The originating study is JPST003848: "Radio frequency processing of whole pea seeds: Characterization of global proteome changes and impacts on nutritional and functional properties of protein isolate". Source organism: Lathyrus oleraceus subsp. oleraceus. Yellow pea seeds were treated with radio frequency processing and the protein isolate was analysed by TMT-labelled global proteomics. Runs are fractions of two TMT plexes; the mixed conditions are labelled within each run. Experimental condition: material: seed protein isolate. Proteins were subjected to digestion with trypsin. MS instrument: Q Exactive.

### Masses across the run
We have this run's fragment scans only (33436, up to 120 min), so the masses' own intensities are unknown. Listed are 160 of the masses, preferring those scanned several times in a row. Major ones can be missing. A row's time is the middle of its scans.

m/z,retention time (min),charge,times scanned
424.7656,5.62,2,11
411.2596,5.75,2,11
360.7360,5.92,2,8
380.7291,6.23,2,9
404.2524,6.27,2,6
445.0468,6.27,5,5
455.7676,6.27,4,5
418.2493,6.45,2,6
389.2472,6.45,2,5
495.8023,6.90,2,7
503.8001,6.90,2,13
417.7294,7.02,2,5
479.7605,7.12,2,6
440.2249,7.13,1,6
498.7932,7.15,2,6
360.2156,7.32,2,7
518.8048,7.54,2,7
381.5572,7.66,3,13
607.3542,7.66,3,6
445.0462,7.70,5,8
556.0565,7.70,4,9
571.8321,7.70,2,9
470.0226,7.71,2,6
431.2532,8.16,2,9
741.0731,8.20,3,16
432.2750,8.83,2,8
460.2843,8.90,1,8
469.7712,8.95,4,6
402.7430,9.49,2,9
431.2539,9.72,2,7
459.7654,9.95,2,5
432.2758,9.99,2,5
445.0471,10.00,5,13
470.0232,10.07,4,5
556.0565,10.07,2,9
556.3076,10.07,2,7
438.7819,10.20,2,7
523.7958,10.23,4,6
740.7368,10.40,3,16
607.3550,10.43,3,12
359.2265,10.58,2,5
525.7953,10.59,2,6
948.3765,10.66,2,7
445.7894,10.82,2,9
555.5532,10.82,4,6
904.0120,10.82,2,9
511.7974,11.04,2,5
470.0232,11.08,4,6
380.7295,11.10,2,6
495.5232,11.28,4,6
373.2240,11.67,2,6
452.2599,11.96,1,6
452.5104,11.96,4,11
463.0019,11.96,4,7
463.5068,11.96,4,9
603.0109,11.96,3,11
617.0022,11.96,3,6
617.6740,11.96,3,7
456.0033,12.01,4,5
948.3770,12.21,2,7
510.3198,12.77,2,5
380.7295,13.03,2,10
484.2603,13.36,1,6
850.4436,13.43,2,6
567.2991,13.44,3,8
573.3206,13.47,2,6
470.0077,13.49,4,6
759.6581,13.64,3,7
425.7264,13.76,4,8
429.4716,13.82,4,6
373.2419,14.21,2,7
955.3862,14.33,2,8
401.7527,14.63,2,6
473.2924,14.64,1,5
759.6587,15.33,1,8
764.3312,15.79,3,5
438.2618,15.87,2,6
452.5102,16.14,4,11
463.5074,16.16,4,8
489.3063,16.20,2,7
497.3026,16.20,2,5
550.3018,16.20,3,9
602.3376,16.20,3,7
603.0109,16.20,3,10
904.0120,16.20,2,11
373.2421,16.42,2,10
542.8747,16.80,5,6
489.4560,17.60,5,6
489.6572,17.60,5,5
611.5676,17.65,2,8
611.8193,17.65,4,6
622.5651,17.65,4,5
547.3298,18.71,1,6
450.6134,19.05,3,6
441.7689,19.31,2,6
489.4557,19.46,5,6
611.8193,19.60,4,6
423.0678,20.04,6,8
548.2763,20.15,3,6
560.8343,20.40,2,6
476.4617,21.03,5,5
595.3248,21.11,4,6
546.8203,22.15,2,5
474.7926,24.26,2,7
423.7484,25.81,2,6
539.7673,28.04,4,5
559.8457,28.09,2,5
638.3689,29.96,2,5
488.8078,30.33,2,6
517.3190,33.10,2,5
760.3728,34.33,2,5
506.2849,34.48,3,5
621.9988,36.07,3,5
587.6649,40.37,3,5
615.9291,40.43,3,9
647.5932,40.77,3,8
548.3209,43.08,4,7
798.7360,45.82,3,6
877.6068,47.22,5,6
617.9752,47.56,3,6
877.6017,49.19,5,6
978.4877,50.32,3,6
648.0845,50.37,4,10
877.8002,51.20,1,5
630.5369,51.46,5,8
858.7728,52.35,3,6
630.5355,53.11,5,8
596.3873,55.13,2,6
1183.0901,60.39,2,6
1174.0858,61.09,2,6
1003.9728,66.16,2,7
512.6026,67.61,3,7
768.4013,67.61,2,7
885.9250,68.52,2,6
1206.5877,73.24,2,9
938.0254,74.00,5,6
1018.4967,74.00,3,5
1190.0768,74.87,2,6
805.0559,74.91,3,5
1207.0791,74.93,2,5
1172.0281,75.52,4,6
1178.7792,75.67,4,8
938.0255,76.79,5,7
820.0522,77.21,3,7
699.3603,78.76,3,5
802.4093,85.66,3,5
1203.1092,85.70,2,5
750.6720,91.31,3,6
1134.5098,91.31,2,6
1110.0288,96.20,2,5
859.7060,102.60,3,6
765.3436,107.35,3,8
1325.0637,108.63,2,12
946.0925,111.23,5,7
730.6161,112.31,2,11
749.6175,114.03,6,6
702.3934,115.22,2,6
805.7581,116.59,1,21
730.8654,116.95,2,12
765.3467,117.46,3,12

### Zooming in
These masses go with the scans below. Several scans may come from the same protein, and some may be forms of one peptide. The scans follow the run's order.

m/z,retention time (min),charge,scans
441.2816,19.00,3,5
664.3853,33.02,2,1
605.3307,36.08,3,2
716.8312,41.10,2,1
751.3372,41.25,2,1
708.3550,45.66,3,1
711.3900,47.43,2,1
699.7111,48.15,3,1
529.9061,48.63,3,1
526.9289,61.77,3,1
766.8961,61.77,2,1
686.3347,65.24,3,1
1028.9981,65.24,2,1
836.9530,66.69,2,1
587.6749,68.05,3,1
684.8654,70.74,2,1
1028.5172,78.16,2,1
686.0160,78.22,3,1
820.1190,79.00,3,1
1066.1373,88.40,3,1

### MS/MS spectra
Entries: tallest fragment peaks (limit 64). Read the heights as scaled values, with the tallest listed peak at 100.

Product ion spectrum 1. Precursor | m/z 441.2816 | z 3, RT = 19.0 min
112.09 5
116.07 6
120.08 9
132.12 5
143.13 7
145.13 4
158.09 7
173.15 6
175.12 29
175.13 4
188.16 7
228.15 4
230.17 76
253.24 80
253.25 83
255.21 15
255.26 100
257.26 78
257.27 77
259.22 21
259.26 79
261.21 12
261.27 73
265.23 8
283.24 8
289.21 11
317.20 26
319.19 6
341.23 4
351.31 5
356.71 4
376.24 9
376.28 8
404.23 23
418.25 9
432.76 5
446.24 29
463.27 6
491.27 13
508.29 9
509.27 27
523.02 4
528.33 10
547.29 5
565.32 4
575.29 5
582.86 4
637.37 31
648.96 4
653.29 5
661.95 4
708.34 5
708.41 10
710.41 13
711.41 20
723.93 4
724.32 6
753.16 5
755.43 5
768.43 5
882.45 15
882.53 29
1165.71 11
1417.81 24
Call: unassigned

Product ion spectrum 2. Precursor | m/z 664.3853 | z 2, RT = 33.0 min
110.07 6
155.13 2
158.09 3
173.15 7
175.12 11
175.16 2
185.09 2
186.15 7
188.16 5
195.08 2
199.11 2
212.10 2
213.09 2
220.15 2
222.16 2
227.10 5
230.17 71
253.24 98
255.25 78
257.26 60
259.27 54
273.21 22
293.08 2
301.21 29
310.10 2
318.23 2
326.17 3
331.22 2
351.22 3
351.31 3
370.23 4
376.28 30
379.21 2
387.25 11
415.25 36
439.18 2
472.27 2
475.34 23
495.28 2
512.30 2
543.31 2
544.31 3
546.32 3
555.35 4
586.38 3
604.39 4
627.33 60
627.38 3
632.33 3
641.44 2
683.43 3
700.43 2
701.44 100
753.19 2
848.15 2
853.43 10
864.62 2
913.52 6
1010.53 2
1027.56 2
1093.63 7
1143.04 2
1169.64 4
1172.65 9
Call: [TMT6plex]-ANPDPEVK[TMT6plex], probability 99%
From: Peroxisomal fatty acid beta-oxidation multifunctional protein mfp2 (KIW84_014301, A0A9D5GZ09)
Marked peaks: y4 (701.44); intact tag (230.17); b4 (627.33); b2 (415.25); y1 (376.28); b1 (301.21); y2 (475.34); a1 (273.21); a2 (387.25); b6 (853.43); y6 (913.52); internal PE (227.10); y3 (604.39); y4^2 (351.22); y3-H2O (586.38); y4-H2O (683.43); internal PEV (326.17); internal PDPE (439.18); internal PD (213.09); b3 (512.30); internal NP (212.10); b3-NH3 (495.28); y7-NH3 (1010.53); y7 (1027.56); internal PE-CO (199.11); internal PD-CO (185.09)

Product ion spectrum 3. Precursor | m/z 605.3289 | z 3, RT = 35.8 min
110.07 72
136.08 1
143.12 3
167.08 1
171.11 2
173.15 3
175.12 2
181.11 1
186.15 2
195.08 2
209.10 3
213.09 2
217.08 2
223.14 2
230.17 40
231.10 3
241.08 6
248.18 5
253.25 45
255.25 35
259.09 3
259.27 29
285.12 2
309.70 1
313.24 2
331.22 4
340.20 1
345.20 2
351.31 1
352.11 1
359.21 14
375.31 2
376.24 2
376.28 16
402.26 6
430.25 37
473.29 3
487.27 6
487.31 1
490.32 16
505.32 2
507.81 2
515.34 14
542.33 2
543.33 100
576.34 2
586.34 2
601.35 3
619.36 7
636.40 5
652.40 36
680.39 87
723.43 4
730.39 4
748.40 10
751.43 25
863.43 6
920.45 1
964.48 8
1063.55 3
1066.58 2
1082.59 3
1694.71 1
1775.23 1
Call: [TMT6plex]-EALHAVTDEENK[TMT6plex], probability 99%
From: Valine--tRNA ligase, mitochondrial (KIW84_065453, A0A9D4WEE0)
Marked peaks: b3 (543.33); b4 (680.39); immonium H (110.07); intact tag (230.17); b2 (430.25); a4 (652.40); b5 (751.43); y1 (376.28); y2 (490.32); b1 (359.21); a3 (515.34); y4 (748.40); y6 (964.48); y3 (619.36); y5 (863.43); a2 (402.26); internal EE-H2O (241.08); a5 (723.43); a1 (331.22); y4-H2O (730.39); y7 (1063.55); internal EE (259.09); y3-H2O (601.35); y2-NH3 (473.29); internal AV-CO (143.12); internal HA (209.10); internal EE-CO (231.10); internal TD (217.08); b8 (1066.58); internal AV (171.11); internal HA-CO (181.11)

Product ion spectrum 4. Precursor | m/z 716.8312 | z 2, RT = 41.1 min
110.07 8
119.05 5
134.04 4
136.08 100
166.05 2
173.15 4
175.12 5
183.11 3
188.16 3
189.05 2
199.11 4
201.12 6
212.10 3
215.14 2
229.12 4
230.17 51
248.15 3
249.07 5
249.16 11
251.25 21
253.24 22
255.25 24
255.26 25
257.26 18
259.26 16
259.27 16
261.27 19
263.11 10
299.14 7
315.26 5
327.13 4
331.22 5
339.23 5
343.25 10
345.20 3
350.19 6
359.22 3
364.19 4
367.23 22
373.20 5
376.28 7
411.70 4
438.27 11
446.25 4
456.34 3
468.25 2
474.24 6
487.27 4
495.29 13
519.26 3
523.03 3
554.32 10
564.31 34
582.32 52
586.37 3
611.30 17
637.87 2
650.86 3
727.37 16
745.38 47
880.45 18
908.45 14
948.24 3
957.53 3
Call: [TMT6plex]-HAGSYYYLDD, probability 90%
From: ABC transporter E member 2 (KIW84_076911, A0A9D5A1X5)
Marked peaks: immonium Y (136.08); b4 (582.32); intact tag (230.17); b5 (745.38); b4-H2O (564.31); b1 (367.23); a6 (880.45); b5-H2O (727.37); b6 (908.45); b3 (495.29); b2 (438.27); a4 (554.32); immonium H (110.07); internal YY-CO (299.14); internal LD-CO (201.12); a1 (339.23); b5^2 (373.20); y2 (249.07); internal LD (229.12); y1 (134.04); b5-H2O^2 (364.19); internal YY (327.13)

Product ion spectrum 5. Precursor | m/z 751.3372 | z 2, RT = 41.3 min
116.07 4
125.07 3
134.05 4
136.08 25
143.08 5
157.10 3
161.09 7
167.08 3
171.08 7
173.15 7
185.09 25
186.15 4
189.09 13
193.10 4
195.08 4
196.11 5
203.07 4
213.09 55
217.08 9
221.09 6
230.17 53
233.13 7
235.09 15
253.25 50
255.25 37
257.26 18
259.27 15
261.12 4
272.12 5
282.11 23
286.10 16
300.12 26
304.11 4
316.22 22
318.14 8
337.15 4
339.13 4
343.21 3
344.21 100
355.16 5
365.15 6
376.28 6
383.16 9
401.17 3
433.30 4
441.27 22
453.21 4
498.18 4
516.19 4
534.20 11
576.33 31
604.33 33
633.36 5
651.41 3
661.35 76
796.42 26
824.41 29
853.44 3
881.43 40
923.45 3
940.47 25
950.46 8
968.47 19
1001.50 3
Call: [TMT6plex]-NPYGYGSPDSTD, probability 99%
From: UDP-glucose 4-epimerase (KIW84_025439, A0A9D5BDK5)
Marked peaks: b1 (344.21); b4 (661.35); internal PD (213.09); intact tag (230.17); b6 (881.43); b3 (604.33); a3 (576.33); b5 (824.41); internal SPD (300.12); a5 (796.42); internal SP (185.09); immonium Y (136.08); a7 (940.47); internal SPD-H2O (282.11); b2 (441.27); a1 (316.22); b7 (968.47); y2 (235.09); internal ST (189.09); y5 (534.20); y2-H2O (217.08); internal PYG (318.14); b7-H2O (950.46); internal ST-H2O (171.08); internal ST-CO (161.09); internal PY-CO (233.13); internal GYGS (365.15); internal YG (221.09); a4 (633.36); y3-H2O (304.11); y1 (134.05); y5-H2O (516.19); internal PY (261.12); internal YG-CO (193.10); internal DS (203.07); internal SP-H2O (167.08); internal PDST (401.17); internal SP-CO (157.10); a6 (853.44)

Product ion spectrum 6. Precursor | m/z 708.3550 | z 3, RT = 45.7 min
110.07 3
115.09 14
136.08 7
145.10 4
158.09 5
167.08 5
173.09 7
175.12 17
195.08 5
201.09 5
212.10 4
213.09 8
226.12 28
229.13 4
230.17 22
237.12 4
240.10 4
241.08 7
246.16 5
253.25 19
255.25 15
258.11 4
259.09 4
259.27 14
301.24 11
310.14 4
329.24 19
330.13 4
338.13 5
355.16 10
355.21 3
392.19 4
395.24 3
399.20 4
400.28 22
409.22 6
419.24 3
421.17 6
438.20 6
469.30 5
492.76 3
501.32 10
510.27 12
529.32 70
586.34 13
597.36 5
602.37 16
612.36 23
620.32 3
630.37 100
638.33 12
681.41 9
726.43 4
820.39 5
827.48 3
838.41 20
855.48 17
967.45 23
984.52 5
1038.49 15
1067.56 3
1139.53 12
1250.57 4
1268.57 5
Call: [TMT6plex]-VAETPQETAEEAQTYAR, probability 99%
From: ABC transporter E member 2 (KIW84_076911, A0A9D5A1X5)
Marked peaks: b4 (630.37); b3 (529.32); internal PQ (226.12); y8 (967.45); b4-H2O (612.36); intact tag (230.17); b2 (400.28); y7 (838.41); b1 (329.24); y1 (175.12); b6 (855.48); a4 (602.37); y9 (1038.49); y10 (1139.53); y4 (510.27); y5 (638.33); a1 (301.24); a3 (501.32); internal PQE (355.16); internal EE-H2O (241.08); immonium Y (136.08); internal TA (173.09); y3 (409.22); y2 (246.16); internal AE (201.09); y11 (1268.57); b7 (984.52); y1-NH3 (158.09); y7-H2O (820.39); y2-NH3 (229.13); internal QE (258.11); y3-NH3 (392.19); internal TA-CO (145.10); internal AEE (330.13); internal EE (259.09); internal QE-H2O (240.10); y11-H2O (1250.57); b8-H2O (1067.56); a6 (827.48); y5-H2O (620.32)

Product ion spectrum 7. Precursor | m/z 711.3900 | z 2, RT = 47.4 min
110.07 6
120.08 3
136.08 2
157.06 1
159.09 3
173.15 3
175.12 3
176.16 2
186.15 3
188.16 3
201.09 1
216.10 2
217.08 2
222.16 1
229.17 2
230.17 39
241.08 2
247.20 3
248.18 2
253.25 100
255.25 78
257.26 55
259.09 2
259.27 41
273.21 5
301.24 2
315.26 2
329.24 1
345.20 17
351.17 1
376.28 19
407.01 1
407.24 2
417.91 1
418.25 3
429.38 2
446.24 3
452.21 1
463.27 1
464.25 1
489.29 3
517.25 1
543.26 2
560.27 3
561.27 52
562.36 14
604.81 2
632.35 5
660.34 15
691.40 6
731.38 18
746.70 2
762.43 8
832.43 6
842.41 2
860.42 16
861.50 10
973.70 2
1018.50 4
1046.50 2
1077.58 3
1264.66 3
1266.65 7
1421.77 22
Call: [TMT6plex]-DTDVAEWK[TMT6plex], probability 99%
From: Leucine aminopeptidase 1 (KIW84_010593, A0A9D4YLM9)
Marked peaks: b3 (561.27); intact tag (230.17); prec (1421.77); y1 (376.28); b5 (731.38); b1 (345.20); b6 (860.42); b4 (660.34); y2 (562.36); y5 (861.50); y4 (762.43); a6 (832.43); y3 (691.40); a4 (632.35); a7 (1018.50); a2 (418.25); y7 (1077.58); immonium W (159.09); b2 (446.24); b7 (1046.50); b6-H2O (842.41); b3-H2O (543.26)

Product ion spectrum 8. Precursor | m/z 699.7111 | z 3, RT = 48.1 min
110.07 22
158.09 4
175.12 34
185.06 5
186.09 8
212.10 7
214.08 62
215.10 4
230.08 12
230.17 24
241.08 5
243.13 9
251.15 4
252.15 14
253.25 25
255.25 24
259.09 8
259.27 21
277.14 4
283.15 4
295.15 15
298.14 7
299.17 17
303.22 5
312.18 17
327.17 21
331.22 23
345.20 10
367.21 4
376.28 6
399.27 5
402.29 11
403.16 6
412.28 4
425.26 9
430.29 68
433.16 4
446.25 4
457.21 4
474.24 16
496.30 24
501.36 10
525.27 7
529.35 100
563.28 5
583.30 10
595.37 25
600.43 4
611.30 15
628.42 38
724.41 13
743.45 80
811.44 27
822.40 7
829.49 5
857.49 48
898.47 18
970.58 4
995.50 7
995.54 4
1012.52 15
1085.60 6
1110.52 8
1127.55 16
Call: [TMT6plex]-TVVVDNLDNSSEVAIHR, probability 99%
From: UDP-glucose 4-epimerase (KIW84_025439, A0A9D5BDK5)
Marked peaks: b3 (529.35); b5 (743.45); b2 (430.29); b6 (857.49); b4 (628.42); y1 (175.12); y7 (811.44); y5 (595.37); intact tag (230.17); y4 (496.30); b1 (331.22); immonium H (110.07); y8 (898.47); y2 (312.18); y10 (1127.55); y2-NH3 (295.15); y9 (1012.52); y6 (724.41); internal DN (230.08); a2 (402.29); a3 (501.36); y3 (425.26); y10-NH3 (1110.52); y9-NH3 (995.50); b8 (1085.60); a1 (303.22); a6 (829.49); b7 (970.58); b2-H2O (412.28); a4 (600.43); internal VD (215.10); internal IH (251.15); y1-NH3 (158.09)

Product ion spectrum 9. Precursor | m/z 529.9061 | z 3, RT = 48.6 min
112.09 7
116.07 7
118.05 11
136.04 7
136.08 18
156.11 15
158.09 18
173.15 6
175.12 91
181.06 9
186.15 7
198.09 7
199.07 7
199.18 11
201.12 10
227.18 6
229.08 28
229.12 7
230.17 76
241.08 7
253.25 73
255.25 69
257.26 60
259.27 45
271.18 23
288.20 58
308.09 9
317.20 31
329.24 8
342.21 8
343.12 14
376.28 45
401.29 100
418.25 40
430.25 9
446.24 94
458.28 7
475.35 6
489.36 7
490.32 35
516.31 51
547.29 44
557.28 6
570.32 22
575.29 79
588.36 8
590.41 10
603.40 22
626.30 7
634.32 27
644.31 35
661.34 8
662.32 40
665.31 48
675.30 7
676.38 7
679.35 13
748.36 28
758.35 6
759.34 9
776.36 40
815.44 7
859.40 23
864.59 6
Call: [+229.1629]-SEESNM[+15.9949]C[+45.9877]DLLR, probability 90%
From: Alcohol dehydrogenase 1 (P12886)
Marked peaks: y3 (401.29); b2 (446.24); y1 (175.12); b3 (575.29); intact tag (230.17); y2 (288.20); y4 (516.31); y5 (665.31); a3 (547.29); b5 (776.36); b4 (662.32); a2 (418.25); b4-H2O (644.31); b1 (317.20); a4 (634.32); y2-NH3 (271.18); b6-CH4SO (859.40); y1-NH3 (158.09); internal LL-CO (199.18); internal DL-CO (201.12); b5-NH3 (759.34); internal DL (229.12); immonium R-NH3 (112.09); b3-H2O (557.28); b5-H2O (758.35); internal LL (227.18)

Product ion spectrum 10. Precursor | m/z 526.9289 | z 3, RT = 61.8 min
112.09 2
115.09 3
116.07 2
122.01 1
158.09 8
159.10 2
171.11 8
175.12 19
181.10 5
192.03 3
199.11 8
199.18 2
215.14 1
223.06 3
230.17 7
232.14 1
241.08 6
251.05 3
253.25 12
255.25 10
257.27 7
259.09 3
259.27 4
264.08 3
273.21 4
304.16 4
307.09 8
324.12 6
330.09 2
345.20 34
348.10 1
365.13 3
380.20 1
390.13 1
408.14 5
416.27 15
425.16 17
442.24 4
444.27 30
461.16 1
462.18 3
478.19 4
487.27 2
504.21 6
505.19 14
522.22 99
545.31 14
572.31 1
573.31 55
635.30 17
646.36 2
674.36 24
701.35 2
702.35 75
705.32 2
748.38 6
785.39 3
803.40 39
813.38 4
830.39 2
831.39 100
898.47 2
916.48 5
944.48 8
Call: [+229.1629]-DVEEEIIPTC[+45.9877]R, probability 90%
From: fructokinase (KIW84_058040, A0A9D4X3X4)
Marked peaks: b5 (831.39); y4 (522.22); b4 (702.35); b3 (573.31); a5 (803.40); b1 (345.20); b2 (444.27); a4 (674.36); y1 (175.12); y5 (635.30); y3 (425.16); a2 (416.27); y4-NH3 (505.19); a3 (545.31); y2-NH3 (307.09); internal PT (199.11); internal PT-CO (171.11); y1-NH3 (158.09); b6 (944.48); intact tag (230.17); y6 (748.38); internal EE-H2O (241.08); y4-H2O (504.21); y2 (324.12); y3-NH3 (408.14); internal PT-H2O (181.10); a6 (916.48); b5-H2O (813.38); internal TC[+45.9877]-CO (223.06); internal EE (259.09); internal TC[+45.9877] (251.05); immonium R-NH3 (112.09); internal PTC[+45.9877]-H2O (330.09); internal PTC[+45.9877] (348.10)

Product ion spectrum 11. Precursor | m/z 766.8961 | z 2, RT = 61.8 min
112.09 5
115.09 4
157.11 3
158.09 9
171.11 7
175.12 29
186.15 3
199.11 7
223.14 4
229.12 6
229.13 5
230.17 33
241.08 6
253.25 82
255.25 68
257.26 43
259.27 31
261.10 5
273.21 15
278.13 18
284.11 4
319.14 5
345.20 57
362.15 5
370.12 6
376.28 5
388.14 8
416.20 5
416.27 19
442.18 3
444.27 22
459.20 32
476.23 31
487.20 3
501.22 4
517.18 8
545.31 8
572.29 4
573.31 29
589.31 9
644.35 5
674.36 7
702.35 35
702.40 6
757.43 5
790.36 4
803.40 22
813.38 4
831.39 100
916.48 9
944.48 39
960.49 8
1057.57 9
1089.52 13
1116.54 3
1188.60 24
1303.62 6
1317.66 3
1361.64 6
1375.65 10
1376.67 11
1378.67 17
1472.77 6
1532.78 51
Against scan 10, the neutral mass is about 45.99 Da lighter. Recurring here: scan 10's b1, b2, b3, b4, b5, b6 and y1. Shifted by that mass: scan 10's y2 to 278.13, y4 to 476.23, y5 to 589.31, y6 to 702.40.
Call: [+229.1629]-DVEEEIIPTCR, probability 90%
From: fructokinase (KIW84_058040, A0A9D4X3X4)
Marked peaks: b5 (831.39); b1 (345.20); prec (1532.78); b6 (944.48); b4 (702.35); intact tag (230.17); y4-NH3 (459.20); y4 (476.23); b3 (573.31); y1 (175.12); y10 (1188.60); b2 (444.27); a5 (803.40); a2 (416.27); y2 (278.13); y9 (1089.52); a6 (916.48); y5 (589.31); y1-NH3 (158.09); b7 (1057.57); a3 (545.31); y8 (960.49); internal EEE (388.14); internal PT-CO (171.11); internal PT (199.11); a4 (674.36); y6 (702.40); internal VE (229.12); internal EEE-H2O (370.12); immonium R-NH3 (112.09); y2-NH3 (261.10); y3-NH3 (362.15); y5-NH3 (572.29); b5-H2O (813.38); internal EEEI (501.22); internal VEEE (487.20); y1-H2O (157.11)

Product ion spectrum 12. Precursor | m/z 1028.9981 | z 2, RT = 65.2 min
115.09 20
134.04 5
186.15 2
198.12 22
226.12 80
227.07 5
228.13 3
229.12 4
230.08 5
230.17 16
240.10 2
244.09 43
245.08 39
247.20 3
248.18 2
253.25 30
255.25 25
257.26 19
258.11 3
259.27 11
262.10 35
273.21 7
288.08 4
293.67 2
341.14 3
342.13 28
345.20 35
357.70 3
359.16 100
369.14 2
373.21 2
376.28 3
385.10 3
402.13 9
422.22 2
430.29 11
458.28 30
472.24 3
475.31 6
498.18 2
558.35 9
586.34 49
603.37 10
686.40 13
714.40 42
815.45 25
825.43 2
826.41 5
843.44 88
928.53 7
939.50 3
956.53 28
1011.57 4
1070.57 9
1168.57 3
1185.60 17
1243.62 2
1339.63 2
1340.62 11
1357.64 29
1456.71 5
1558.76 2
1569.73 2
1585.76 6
Call: [TMT6plex]-DLQQEINDGDVEIPQD, probability 99%
From: 60S ribosomal protein L12-3 (KIW84_057711, A0A9D4VX85)
Marked peaks: y3 (359.16); b5 (843.44); internal PQ (226.12); b3 (586.34); y2-H2O (244.09); b4 (714.40); y2-NH3 (245.08); b1 (345.20); y2 (262.10); b2 (458.28); b10 (1357.64); b6 (956.53); y3-NH3 (342.13); a5 (815.45); internal PQ-CO (198.12); b8 (1185.60); intact tag (230.17); a4 (686.40); b10-NH3 (1340.62); a2 (430.29); a3 (558.35); internal NDGD (402.13); b7 (1070.57); a6 (928.53); b12 (1585.76); internal ND (230.08); b5-NH3 (826.41); y1 (134.04); b11 (1456.71); internal DGD (288.08); internal VE (229.12); y4 (472.24); internal QE (258.11); b8-NH3 (1168.57); y3-H2O (341.14); b6-NH3 (939.50); internal IN (228.13); b10-H2O (1339.63); internal QE-H2O (240.10); b5-H2O (825.43)

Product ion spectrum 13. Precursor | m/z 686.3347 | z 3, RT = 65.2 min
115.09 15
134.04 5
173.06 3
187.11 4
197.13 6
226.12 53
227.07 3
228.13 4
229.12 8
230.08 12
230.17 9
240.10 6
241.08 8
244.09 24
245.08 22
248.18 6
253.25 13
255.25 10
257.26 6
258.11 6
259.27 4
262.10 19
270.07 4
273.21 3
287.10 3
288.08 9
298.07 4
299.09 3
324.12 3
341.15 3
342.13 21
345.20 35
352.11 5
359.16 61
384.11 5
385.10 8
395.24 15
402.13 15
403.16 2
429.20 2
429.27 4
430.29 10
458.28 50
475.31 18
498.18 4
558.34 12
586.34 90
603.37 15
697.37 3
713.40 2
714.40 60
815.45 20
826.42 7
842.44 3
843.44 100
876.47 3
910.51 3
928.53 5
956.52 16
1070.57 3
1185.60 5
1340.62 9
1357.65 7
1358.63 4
Same neutral mass as scan 12, at another charge and at about the same time. Shared peaks include that scan's b5, b6, b7, b8, b10, y1, y2 and y3.
Call: [TMT6plex]-DLQQEINDGDVEIPQD, probability 99%
From: 60S ribosomal protein L12-3 (KIW84_057711, A0A9D4VX85)
Marked peaks: b5 (843.44); b3 (586.34); y3 (359.16); b4 (714.40); internal PQ (226.12); b2 (458.28); b1 (345.20); y2-H2O (244.09); y2-NH3 (245.08); y3-NH3 (342.13); a5 (815.45); y2 (262.10); b6 (956.52); internal NDGD (402.13); internal ND (230.08); a3 (558.34); a2 (430.29); internal DGD (288.08); intact tag (230.17); b10-NH3 (1340.62); internal VE (229.12); b5-NH3 (826.42); b10 (1357.65); internal QE-H2O (240.10); internal QE (258.11); y1 (134.04); b8 (1185.60); a6 (928.53); internal IN (228.13); b4-NH3 (697.37); b7 (1070.57); y3-H2O (341.15); internal DG (173.06); internal NDG (287.10)

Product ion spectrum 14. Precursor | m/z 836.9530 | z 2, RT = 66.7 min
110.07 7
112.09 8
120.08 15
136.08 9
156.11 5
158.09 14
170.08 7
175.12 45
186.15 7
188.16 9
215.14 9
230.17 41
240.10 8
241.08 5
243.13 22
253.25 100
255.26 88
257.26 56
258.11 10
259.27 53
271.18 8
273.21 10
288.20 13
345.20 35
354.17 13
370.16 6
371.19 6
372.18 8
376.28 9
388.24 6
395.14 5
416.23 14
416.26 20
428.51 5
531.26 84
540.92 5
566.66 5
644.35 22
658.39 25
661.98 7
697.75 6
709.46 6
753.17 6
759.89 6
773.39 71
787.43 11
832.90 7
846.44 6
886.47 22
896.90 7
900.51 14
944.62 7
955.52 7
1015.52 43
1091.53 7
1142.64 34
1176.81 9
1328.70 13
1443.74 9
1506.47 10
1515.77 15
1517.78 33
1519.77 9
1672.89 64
Call: [TMT6plex]-DADIEIELEQLR, probability 99%
From: Membrane-associated protein VIPP1, chloroplastic (VIPP1, Q03943)
Marked peaks: b3 (531.26); b5 (773.39); prec (1672.89); y1 (175.12); b7 (1015.52); intact tag (230.17); b1 (345.20); y9 (1142.64); y5 (658.39); b6 (886.47); b4 (644.35); y3 (416.26); y1-NH3 (158.09); y7 (900.51); b2 (416.23); y11 (1328.70); y2 (288.20); internal EIE-H2O (354.17); y6 (787.43); y2-NH3 (271.18); internal EIE (372.18); immonium R-NH3 (112.09); a2 (388.24); internal LEQ (371.19)

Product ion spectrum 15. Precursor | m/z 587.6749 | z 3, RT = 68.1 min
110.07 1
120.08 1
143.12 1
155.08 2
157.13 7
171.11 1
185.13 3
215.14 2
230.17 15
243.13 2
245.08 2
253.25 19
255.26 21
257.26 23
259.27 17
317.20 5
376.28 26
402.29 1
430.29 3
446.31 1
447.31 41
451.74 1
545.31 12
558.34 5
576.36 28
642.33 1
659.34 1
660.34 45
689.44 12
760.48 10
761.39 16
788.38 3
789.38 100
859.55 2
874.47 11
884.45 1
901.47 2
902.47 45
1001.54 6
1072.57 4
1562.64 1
Call: [TMT6plex]-SIDDEIVALEAK[TMT6plex], probability 99%
From: GrpE protein homolog (KIW84_032845, A0A9D4XVC0)
Marked peaks: b5 (789.38); b6 (902.47); b4 (660.34); y2 (447.31); y3 (576.36); y1 (376.28); a5 (761.39); intact tag (230.17); y4 (689.44); b3 (545.31); a6 (874.47); y5 (760.48); internal AL-CO (157.13); b7 (1001.54); b1 (317.20); y3-H2O (558.34); b8 (1072.57); b2 (430.29); internal AL (185.13); internal EI-CO (215.14); y6 (859.55); internal EI (243.13); internal DE (245.08); internal VA-CO (143.12); b4-H2O (642.33); internal VA (171.11); a2 (402.29); b6-H2O (884.45)

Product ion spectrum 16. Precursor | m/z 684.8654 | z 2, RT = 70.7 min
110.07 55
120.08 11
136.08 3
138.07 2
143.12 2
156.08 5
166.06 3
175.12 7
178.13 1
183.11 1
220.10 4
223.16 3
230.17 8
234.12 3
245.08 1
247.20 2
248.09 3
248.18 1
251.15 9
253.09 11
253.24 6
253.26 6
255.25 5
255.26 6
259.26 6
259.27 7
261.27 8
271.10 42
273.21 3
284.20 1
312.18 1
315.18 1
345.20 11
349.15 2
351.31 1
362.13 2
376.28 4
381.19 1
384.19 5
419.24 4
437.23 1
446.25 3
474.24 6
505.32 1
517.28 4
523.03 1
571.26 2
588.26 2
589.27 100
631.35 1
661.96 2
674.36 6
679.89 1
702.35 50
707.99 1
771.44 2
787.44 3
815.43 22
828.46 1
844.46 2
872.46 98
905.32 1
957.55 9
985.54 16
Call: [TMT6plex]-DEDILGILHD, probability 99%
From: Protein groES (KIW84_073325, A0A9D4VQW3)
Marked peaks: b3 (589.27); b6 (872.46); immonium H (110.07); b4 (702.35); y2 (271.10); b5 (815.43); b7 (985.54); y2-H2O (253.09); b1 (345.20); a7 (957.55); internal LH (251.15); intact tag (230.17); b2 (474.24); a4 (674.36); y3 (384.19); a2 (446.25); internal LH-CO (223.16); a5 (787.44); b3-H2O (571.26); a6 (844.46); internal ED (245.08); internal ILG (284.20)

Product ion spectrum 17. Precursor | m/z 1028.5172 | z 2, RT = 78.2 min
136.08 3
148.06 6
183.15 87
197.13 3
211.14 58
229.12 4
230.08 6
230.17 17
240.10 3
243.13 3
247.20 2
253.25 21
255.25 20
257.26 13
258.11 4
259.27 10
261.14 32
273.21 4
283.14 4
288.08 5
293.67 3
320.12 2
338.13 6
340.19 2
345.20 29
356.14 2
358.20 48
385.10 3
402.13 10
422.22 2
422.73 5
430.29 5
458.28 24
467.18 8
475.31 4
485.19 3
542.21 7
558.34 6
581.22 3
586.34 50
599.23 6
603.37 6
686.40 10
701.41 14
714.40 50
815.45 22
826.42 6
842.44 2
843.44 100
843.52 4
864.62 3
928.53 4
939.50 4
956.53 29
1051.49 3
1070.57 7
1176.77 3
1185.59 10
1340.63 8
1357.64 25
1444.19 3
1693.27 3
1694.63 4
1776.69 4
Call: [TMT6plex]-DLQQEINDGDVEIPLE, probability 99%
From: a variant or close relative of 60S ribosomal protein L12-3 (KIW84_057711, A0A9D4VX85)
Marked peaks: b5 (843.44); internal IP-CO (183.15); internal IP (211.14); b4 (714.40); b3 (586.34); y3 (358.20); y2 (261.14); b6 (956.53); b1 (345.20); b10 (1357.64); b2 (458.28); a5 (815.45); intact tag (230.17); internal NDGD (402.13); a4 (686.40); b8 (1185.59); b10-NH3 (1340.63); b7 (1070.57); y1 (148.06); internal ND (230.08); b5-NH3 (826.42); a3 (558.34); a2 (430.29); internal DGD (288.08); a6 (928.53); b6-NH3 (939.50); internal QE (258.11); internal VE (229.12); internal QE-H2O (240.10); y2-H2O (243.13); y3-H2O (340.19)

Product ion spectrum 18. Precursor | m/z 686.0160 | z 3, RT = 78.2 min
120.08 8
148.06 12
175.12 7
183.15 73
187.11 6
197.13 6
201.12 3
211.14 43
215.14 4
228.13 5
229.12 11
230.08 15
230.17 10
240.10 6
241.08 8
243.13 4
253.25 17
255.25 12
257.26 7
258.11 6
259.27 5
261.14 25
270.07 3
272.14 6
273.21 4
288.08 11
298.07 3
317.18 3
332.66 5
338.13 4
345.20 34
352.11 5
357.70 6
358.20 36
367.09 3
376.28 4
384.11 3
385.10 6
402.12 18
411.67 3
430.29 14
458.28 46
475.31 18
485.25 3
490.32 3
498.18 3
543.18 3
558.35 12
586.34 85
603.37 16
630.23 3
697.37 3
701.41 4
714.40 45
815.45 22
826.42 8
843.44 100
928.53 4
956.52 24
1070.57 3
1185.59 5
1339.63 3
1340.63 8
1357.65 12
Same neutral mass as scan 17, in a different charge state and at about the same time. The peaks in common include that scan's b5, b6, b7, b8, b10, y1, y2 and y3.
Call: [TMT6plex]-DLQQEINDGDVEIPLE, probability 99%
From: a variant or close relative of 60S ribosomal protein L12-3 (KIW84_057711, A0A9D4VX85)
Marked peaks: b5 (843.44); b3 (586.34); internal IP-CO (183.15); b2 (458.28); b4 (714.40); internal IP (211.14); y3 (358.20); b1 (345.20); y2 (261.14); b6 (956.52); a5 (815.45); internal NDGD (402.12); internal ND (230.08); a2 (430.29); b10 (1357.65); y1 (148.06); a3 (558.35); internal DGD (288.08); internal VE (229.12); intact tag (230.17); b5-NH3 (826.42); b10-NH3 (1340.63); internal QE (258.11); internal QE-H2O (240.10); b8 (1185.59); internal IN (228.13); y2-H2O (243.13); a6 (928.53); b7 (1070.57); b10-H2O (1339.63); b4-NH3 (697.37); internal VE-CO (201.12)

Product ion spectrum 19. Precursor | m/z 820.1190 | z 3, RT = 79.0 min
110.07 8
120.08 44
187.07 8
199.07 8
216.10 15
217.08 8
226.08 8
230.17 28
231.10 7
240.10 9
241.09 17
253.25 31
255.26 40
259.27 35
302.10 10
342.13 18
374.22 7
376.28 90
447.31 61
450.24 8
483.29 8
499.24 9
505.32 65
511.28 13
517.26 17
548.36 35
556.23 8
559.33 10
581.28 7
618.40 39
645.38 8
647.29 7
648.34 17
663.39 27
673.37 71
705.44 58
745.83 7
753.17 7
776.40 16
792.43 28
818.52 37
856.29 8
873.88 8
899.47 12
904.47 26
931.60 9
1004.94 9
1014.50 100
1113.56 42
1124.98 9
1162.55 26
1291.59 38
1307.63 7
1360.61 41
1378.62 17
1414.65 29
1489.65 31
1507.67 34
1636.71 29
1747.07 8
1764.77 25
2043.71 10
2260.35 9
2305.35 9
Call: [TMT6plex]-LSENPEDVDGELILSIEK[TMT6plex], probability 99%
From: NAP1- protein 2 (KIW84_041672, A0A9D4XAW5)
Marked peaks: b7 (1014.50); y1 (376.28); b4 (673.37); y2 (505.32); y4 (705.44); b8 (1113.56); y3 (618.40); y5 (818.52); b11 (1414.65); intact tag (230.17); internal PED (342.13); b6 (899.47); internal DGE (302.10); b3 (559.33); y6 (931.60); a4 (645.38); internal PEDVD (556.23)

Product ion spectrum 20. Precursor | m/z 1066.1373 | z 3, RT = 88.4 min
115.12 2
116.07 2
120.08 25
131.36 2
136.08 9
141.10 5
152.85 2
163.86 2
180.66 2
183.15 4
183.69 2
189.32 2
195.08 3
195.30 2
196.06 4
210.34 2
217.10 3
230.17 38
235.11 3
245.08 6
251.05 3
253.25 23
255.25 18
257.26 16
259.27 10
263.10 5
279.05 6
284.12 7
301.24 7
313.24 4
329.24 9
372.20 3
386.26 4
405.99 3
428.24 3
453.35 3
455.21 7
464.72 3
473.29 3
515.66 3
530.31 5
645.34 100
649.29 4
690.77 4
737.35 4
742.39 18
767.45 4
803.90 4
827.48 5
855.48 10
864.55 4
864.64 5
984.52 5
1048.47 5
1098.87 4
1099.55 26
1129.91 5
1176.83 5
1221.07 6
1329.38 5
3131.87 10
Call: [+229.1629]-VGSGDPLEDFC[+45.9877]ETNPADEEC[+45.9877]K[+229.1629]VYE, probability 90%
From: Glyceraldehyde-3-phosphate dehydrogenase B, chloroplastic (GAPB, P12859)
Marked peaks: b5 (645.34); intact tag (230.17); b9 (1099.55); immonium F (120.08); b6 (742.39); b7 (855.48); immonium Y (136.08); b1 (329.24); internal DPLE (455.21); a1 (301.24); internal PAD (284.12); internal C[+45.9877]E (279.05); internal ED (245.08); b4 (530.31); a7 (827.48); b8 (984.52); internal DF (263.10); b2 (386.26); y4 (767.45); b3 (473.29); internal DF-CO (235.11); internal C[+45.9877]E-CO (251.05)

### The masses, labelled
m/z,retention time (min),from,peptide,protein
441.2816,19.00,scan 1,not assigned,-
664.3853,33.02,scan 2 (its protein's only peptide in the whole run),[TMT6plex]-ANPDPEVK[TMT6plex],Peroxisomal fatty acid beta-oxidation multifunctional protein mfp2 (A0A9D5GZ09) (rests on one peptide)
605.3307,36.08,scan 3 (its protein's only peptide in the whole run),[TMT6plex]-EALHAVTDEENK[TMT6plex],"Valine--tRNA ligase, mitochondrial (A0A9D4WEE0) (rests on one peptide)"
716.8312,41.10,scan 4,[TMT6plex]-HAGSYYYLDD,ABC transporter E member 2 (A0A9D5A1X5)
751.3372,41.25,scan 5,[TMT6plex]-NPYGYGSPDSTD,UDP-glucose 4-epimerase (A0A9D5BDK5)
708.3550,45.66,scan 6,[TMT6plex]-VAETPQETAEEAQTYAR,ABC transporter E member 2 (A0A9D5A1X5)
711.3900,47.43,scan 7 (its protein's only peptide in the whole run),[TMT6plex]-DTDVAEWK[TMT6plex],Leucine aminopeptidase 1 (A0A9D4YLM9) (rests on one peptide)
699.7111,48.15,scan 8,[TMT6plex]-TVVVDNLDNSSEVAIHR,UDP-glucose 4-epimerase (A0A9D5BDK5)
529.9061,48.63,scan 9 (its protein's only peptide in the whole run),[+229.1629]-SEESNM[+15.9949]C[+45.9877]DLLR,Alcohol dehydrogenase 1 (P12886) (rests on one peptide)
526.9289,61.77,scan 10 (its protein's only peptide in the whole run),[+229.1629]-DVEEEIIPTC[+45.9877]R,fructokinase (A0A9D4X3X4) (rests on one peptide)
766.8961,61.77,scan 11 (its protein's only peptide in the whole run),[+229.1629]-DVEEEIIPTCR,fructokinase (A0A9D4X3X4) (rests on one peptide)
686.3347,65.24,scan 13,[TMT6plex]-DLQQEINDGDVEIPQD,60S ribosomal protein L12-3 (A0A9D4VX85)
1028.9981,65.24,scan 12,[TMT6plex]-DLQQEINDGDVEIPQD,60S ribosomal protein L12-3 (A0A9D4VX85)
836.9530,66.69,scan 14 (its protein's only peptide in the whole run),[TMT6plex]-DADIEIELEQLR,VIPP1 (rests on one peptide)
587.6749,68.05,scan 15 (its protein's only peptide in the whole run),[TMT6plex]-SIDDEIVALEAK[TMT6plex],GrpE protein homolog (A0A9D4XVC0) (rests on one peptide)
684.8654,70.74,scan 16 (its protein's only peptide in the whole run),[TMT6plex]-DEDILGILHD,Protein groES (A0A9D4VQW3) (rests on one peptide)
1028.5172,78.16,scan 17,[TMT6plex]-DLQQEINDGDVEIPLE,a variant or close relative of 60S ribosomal protein L12-3 (A0A9D4VX85)
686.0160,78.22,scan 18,[TMT6plex]-DLQQEINDGDVEIPLE,a variant or close relative of 60S ribosomal protein L12-3 (A0A9D4VX85)
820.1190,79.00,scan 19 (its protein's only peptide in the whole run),[TMT6plex]-LSENPEDVDGELILSIEK[TMT6plex],NAP1- protein 2 (A0A9D4XAW5) (rests on one peptide)
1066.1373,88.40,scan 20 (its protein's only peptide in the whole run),[+229.1629]-VGSGDPLEDFC[+45.9877]ETNPADEEC[+45.9877]K[+229.1629]VYE,GAPB (rests on one peptide)

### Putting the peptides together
- Scans 4 and 6: 2 peptides of ABC transporter E member 2 (KIW84_076911, A0A9D5A1X5). These scans cover residues 333-349 and 597-606 of its 606 residues.
- Scans 5 and 8: 2 peptides of UDP-glucose 4-epimerase (KIW84_025439, A0A9D5BDK5). These scans cover residues 70-86 and 378-389 of its 389 residues.
- Scans 12, 13, 17 and 18: 2 peptides of 60S ribosomal protein L12-3 (KIW84_057711, A0A9D4VX85) or of its close relatives.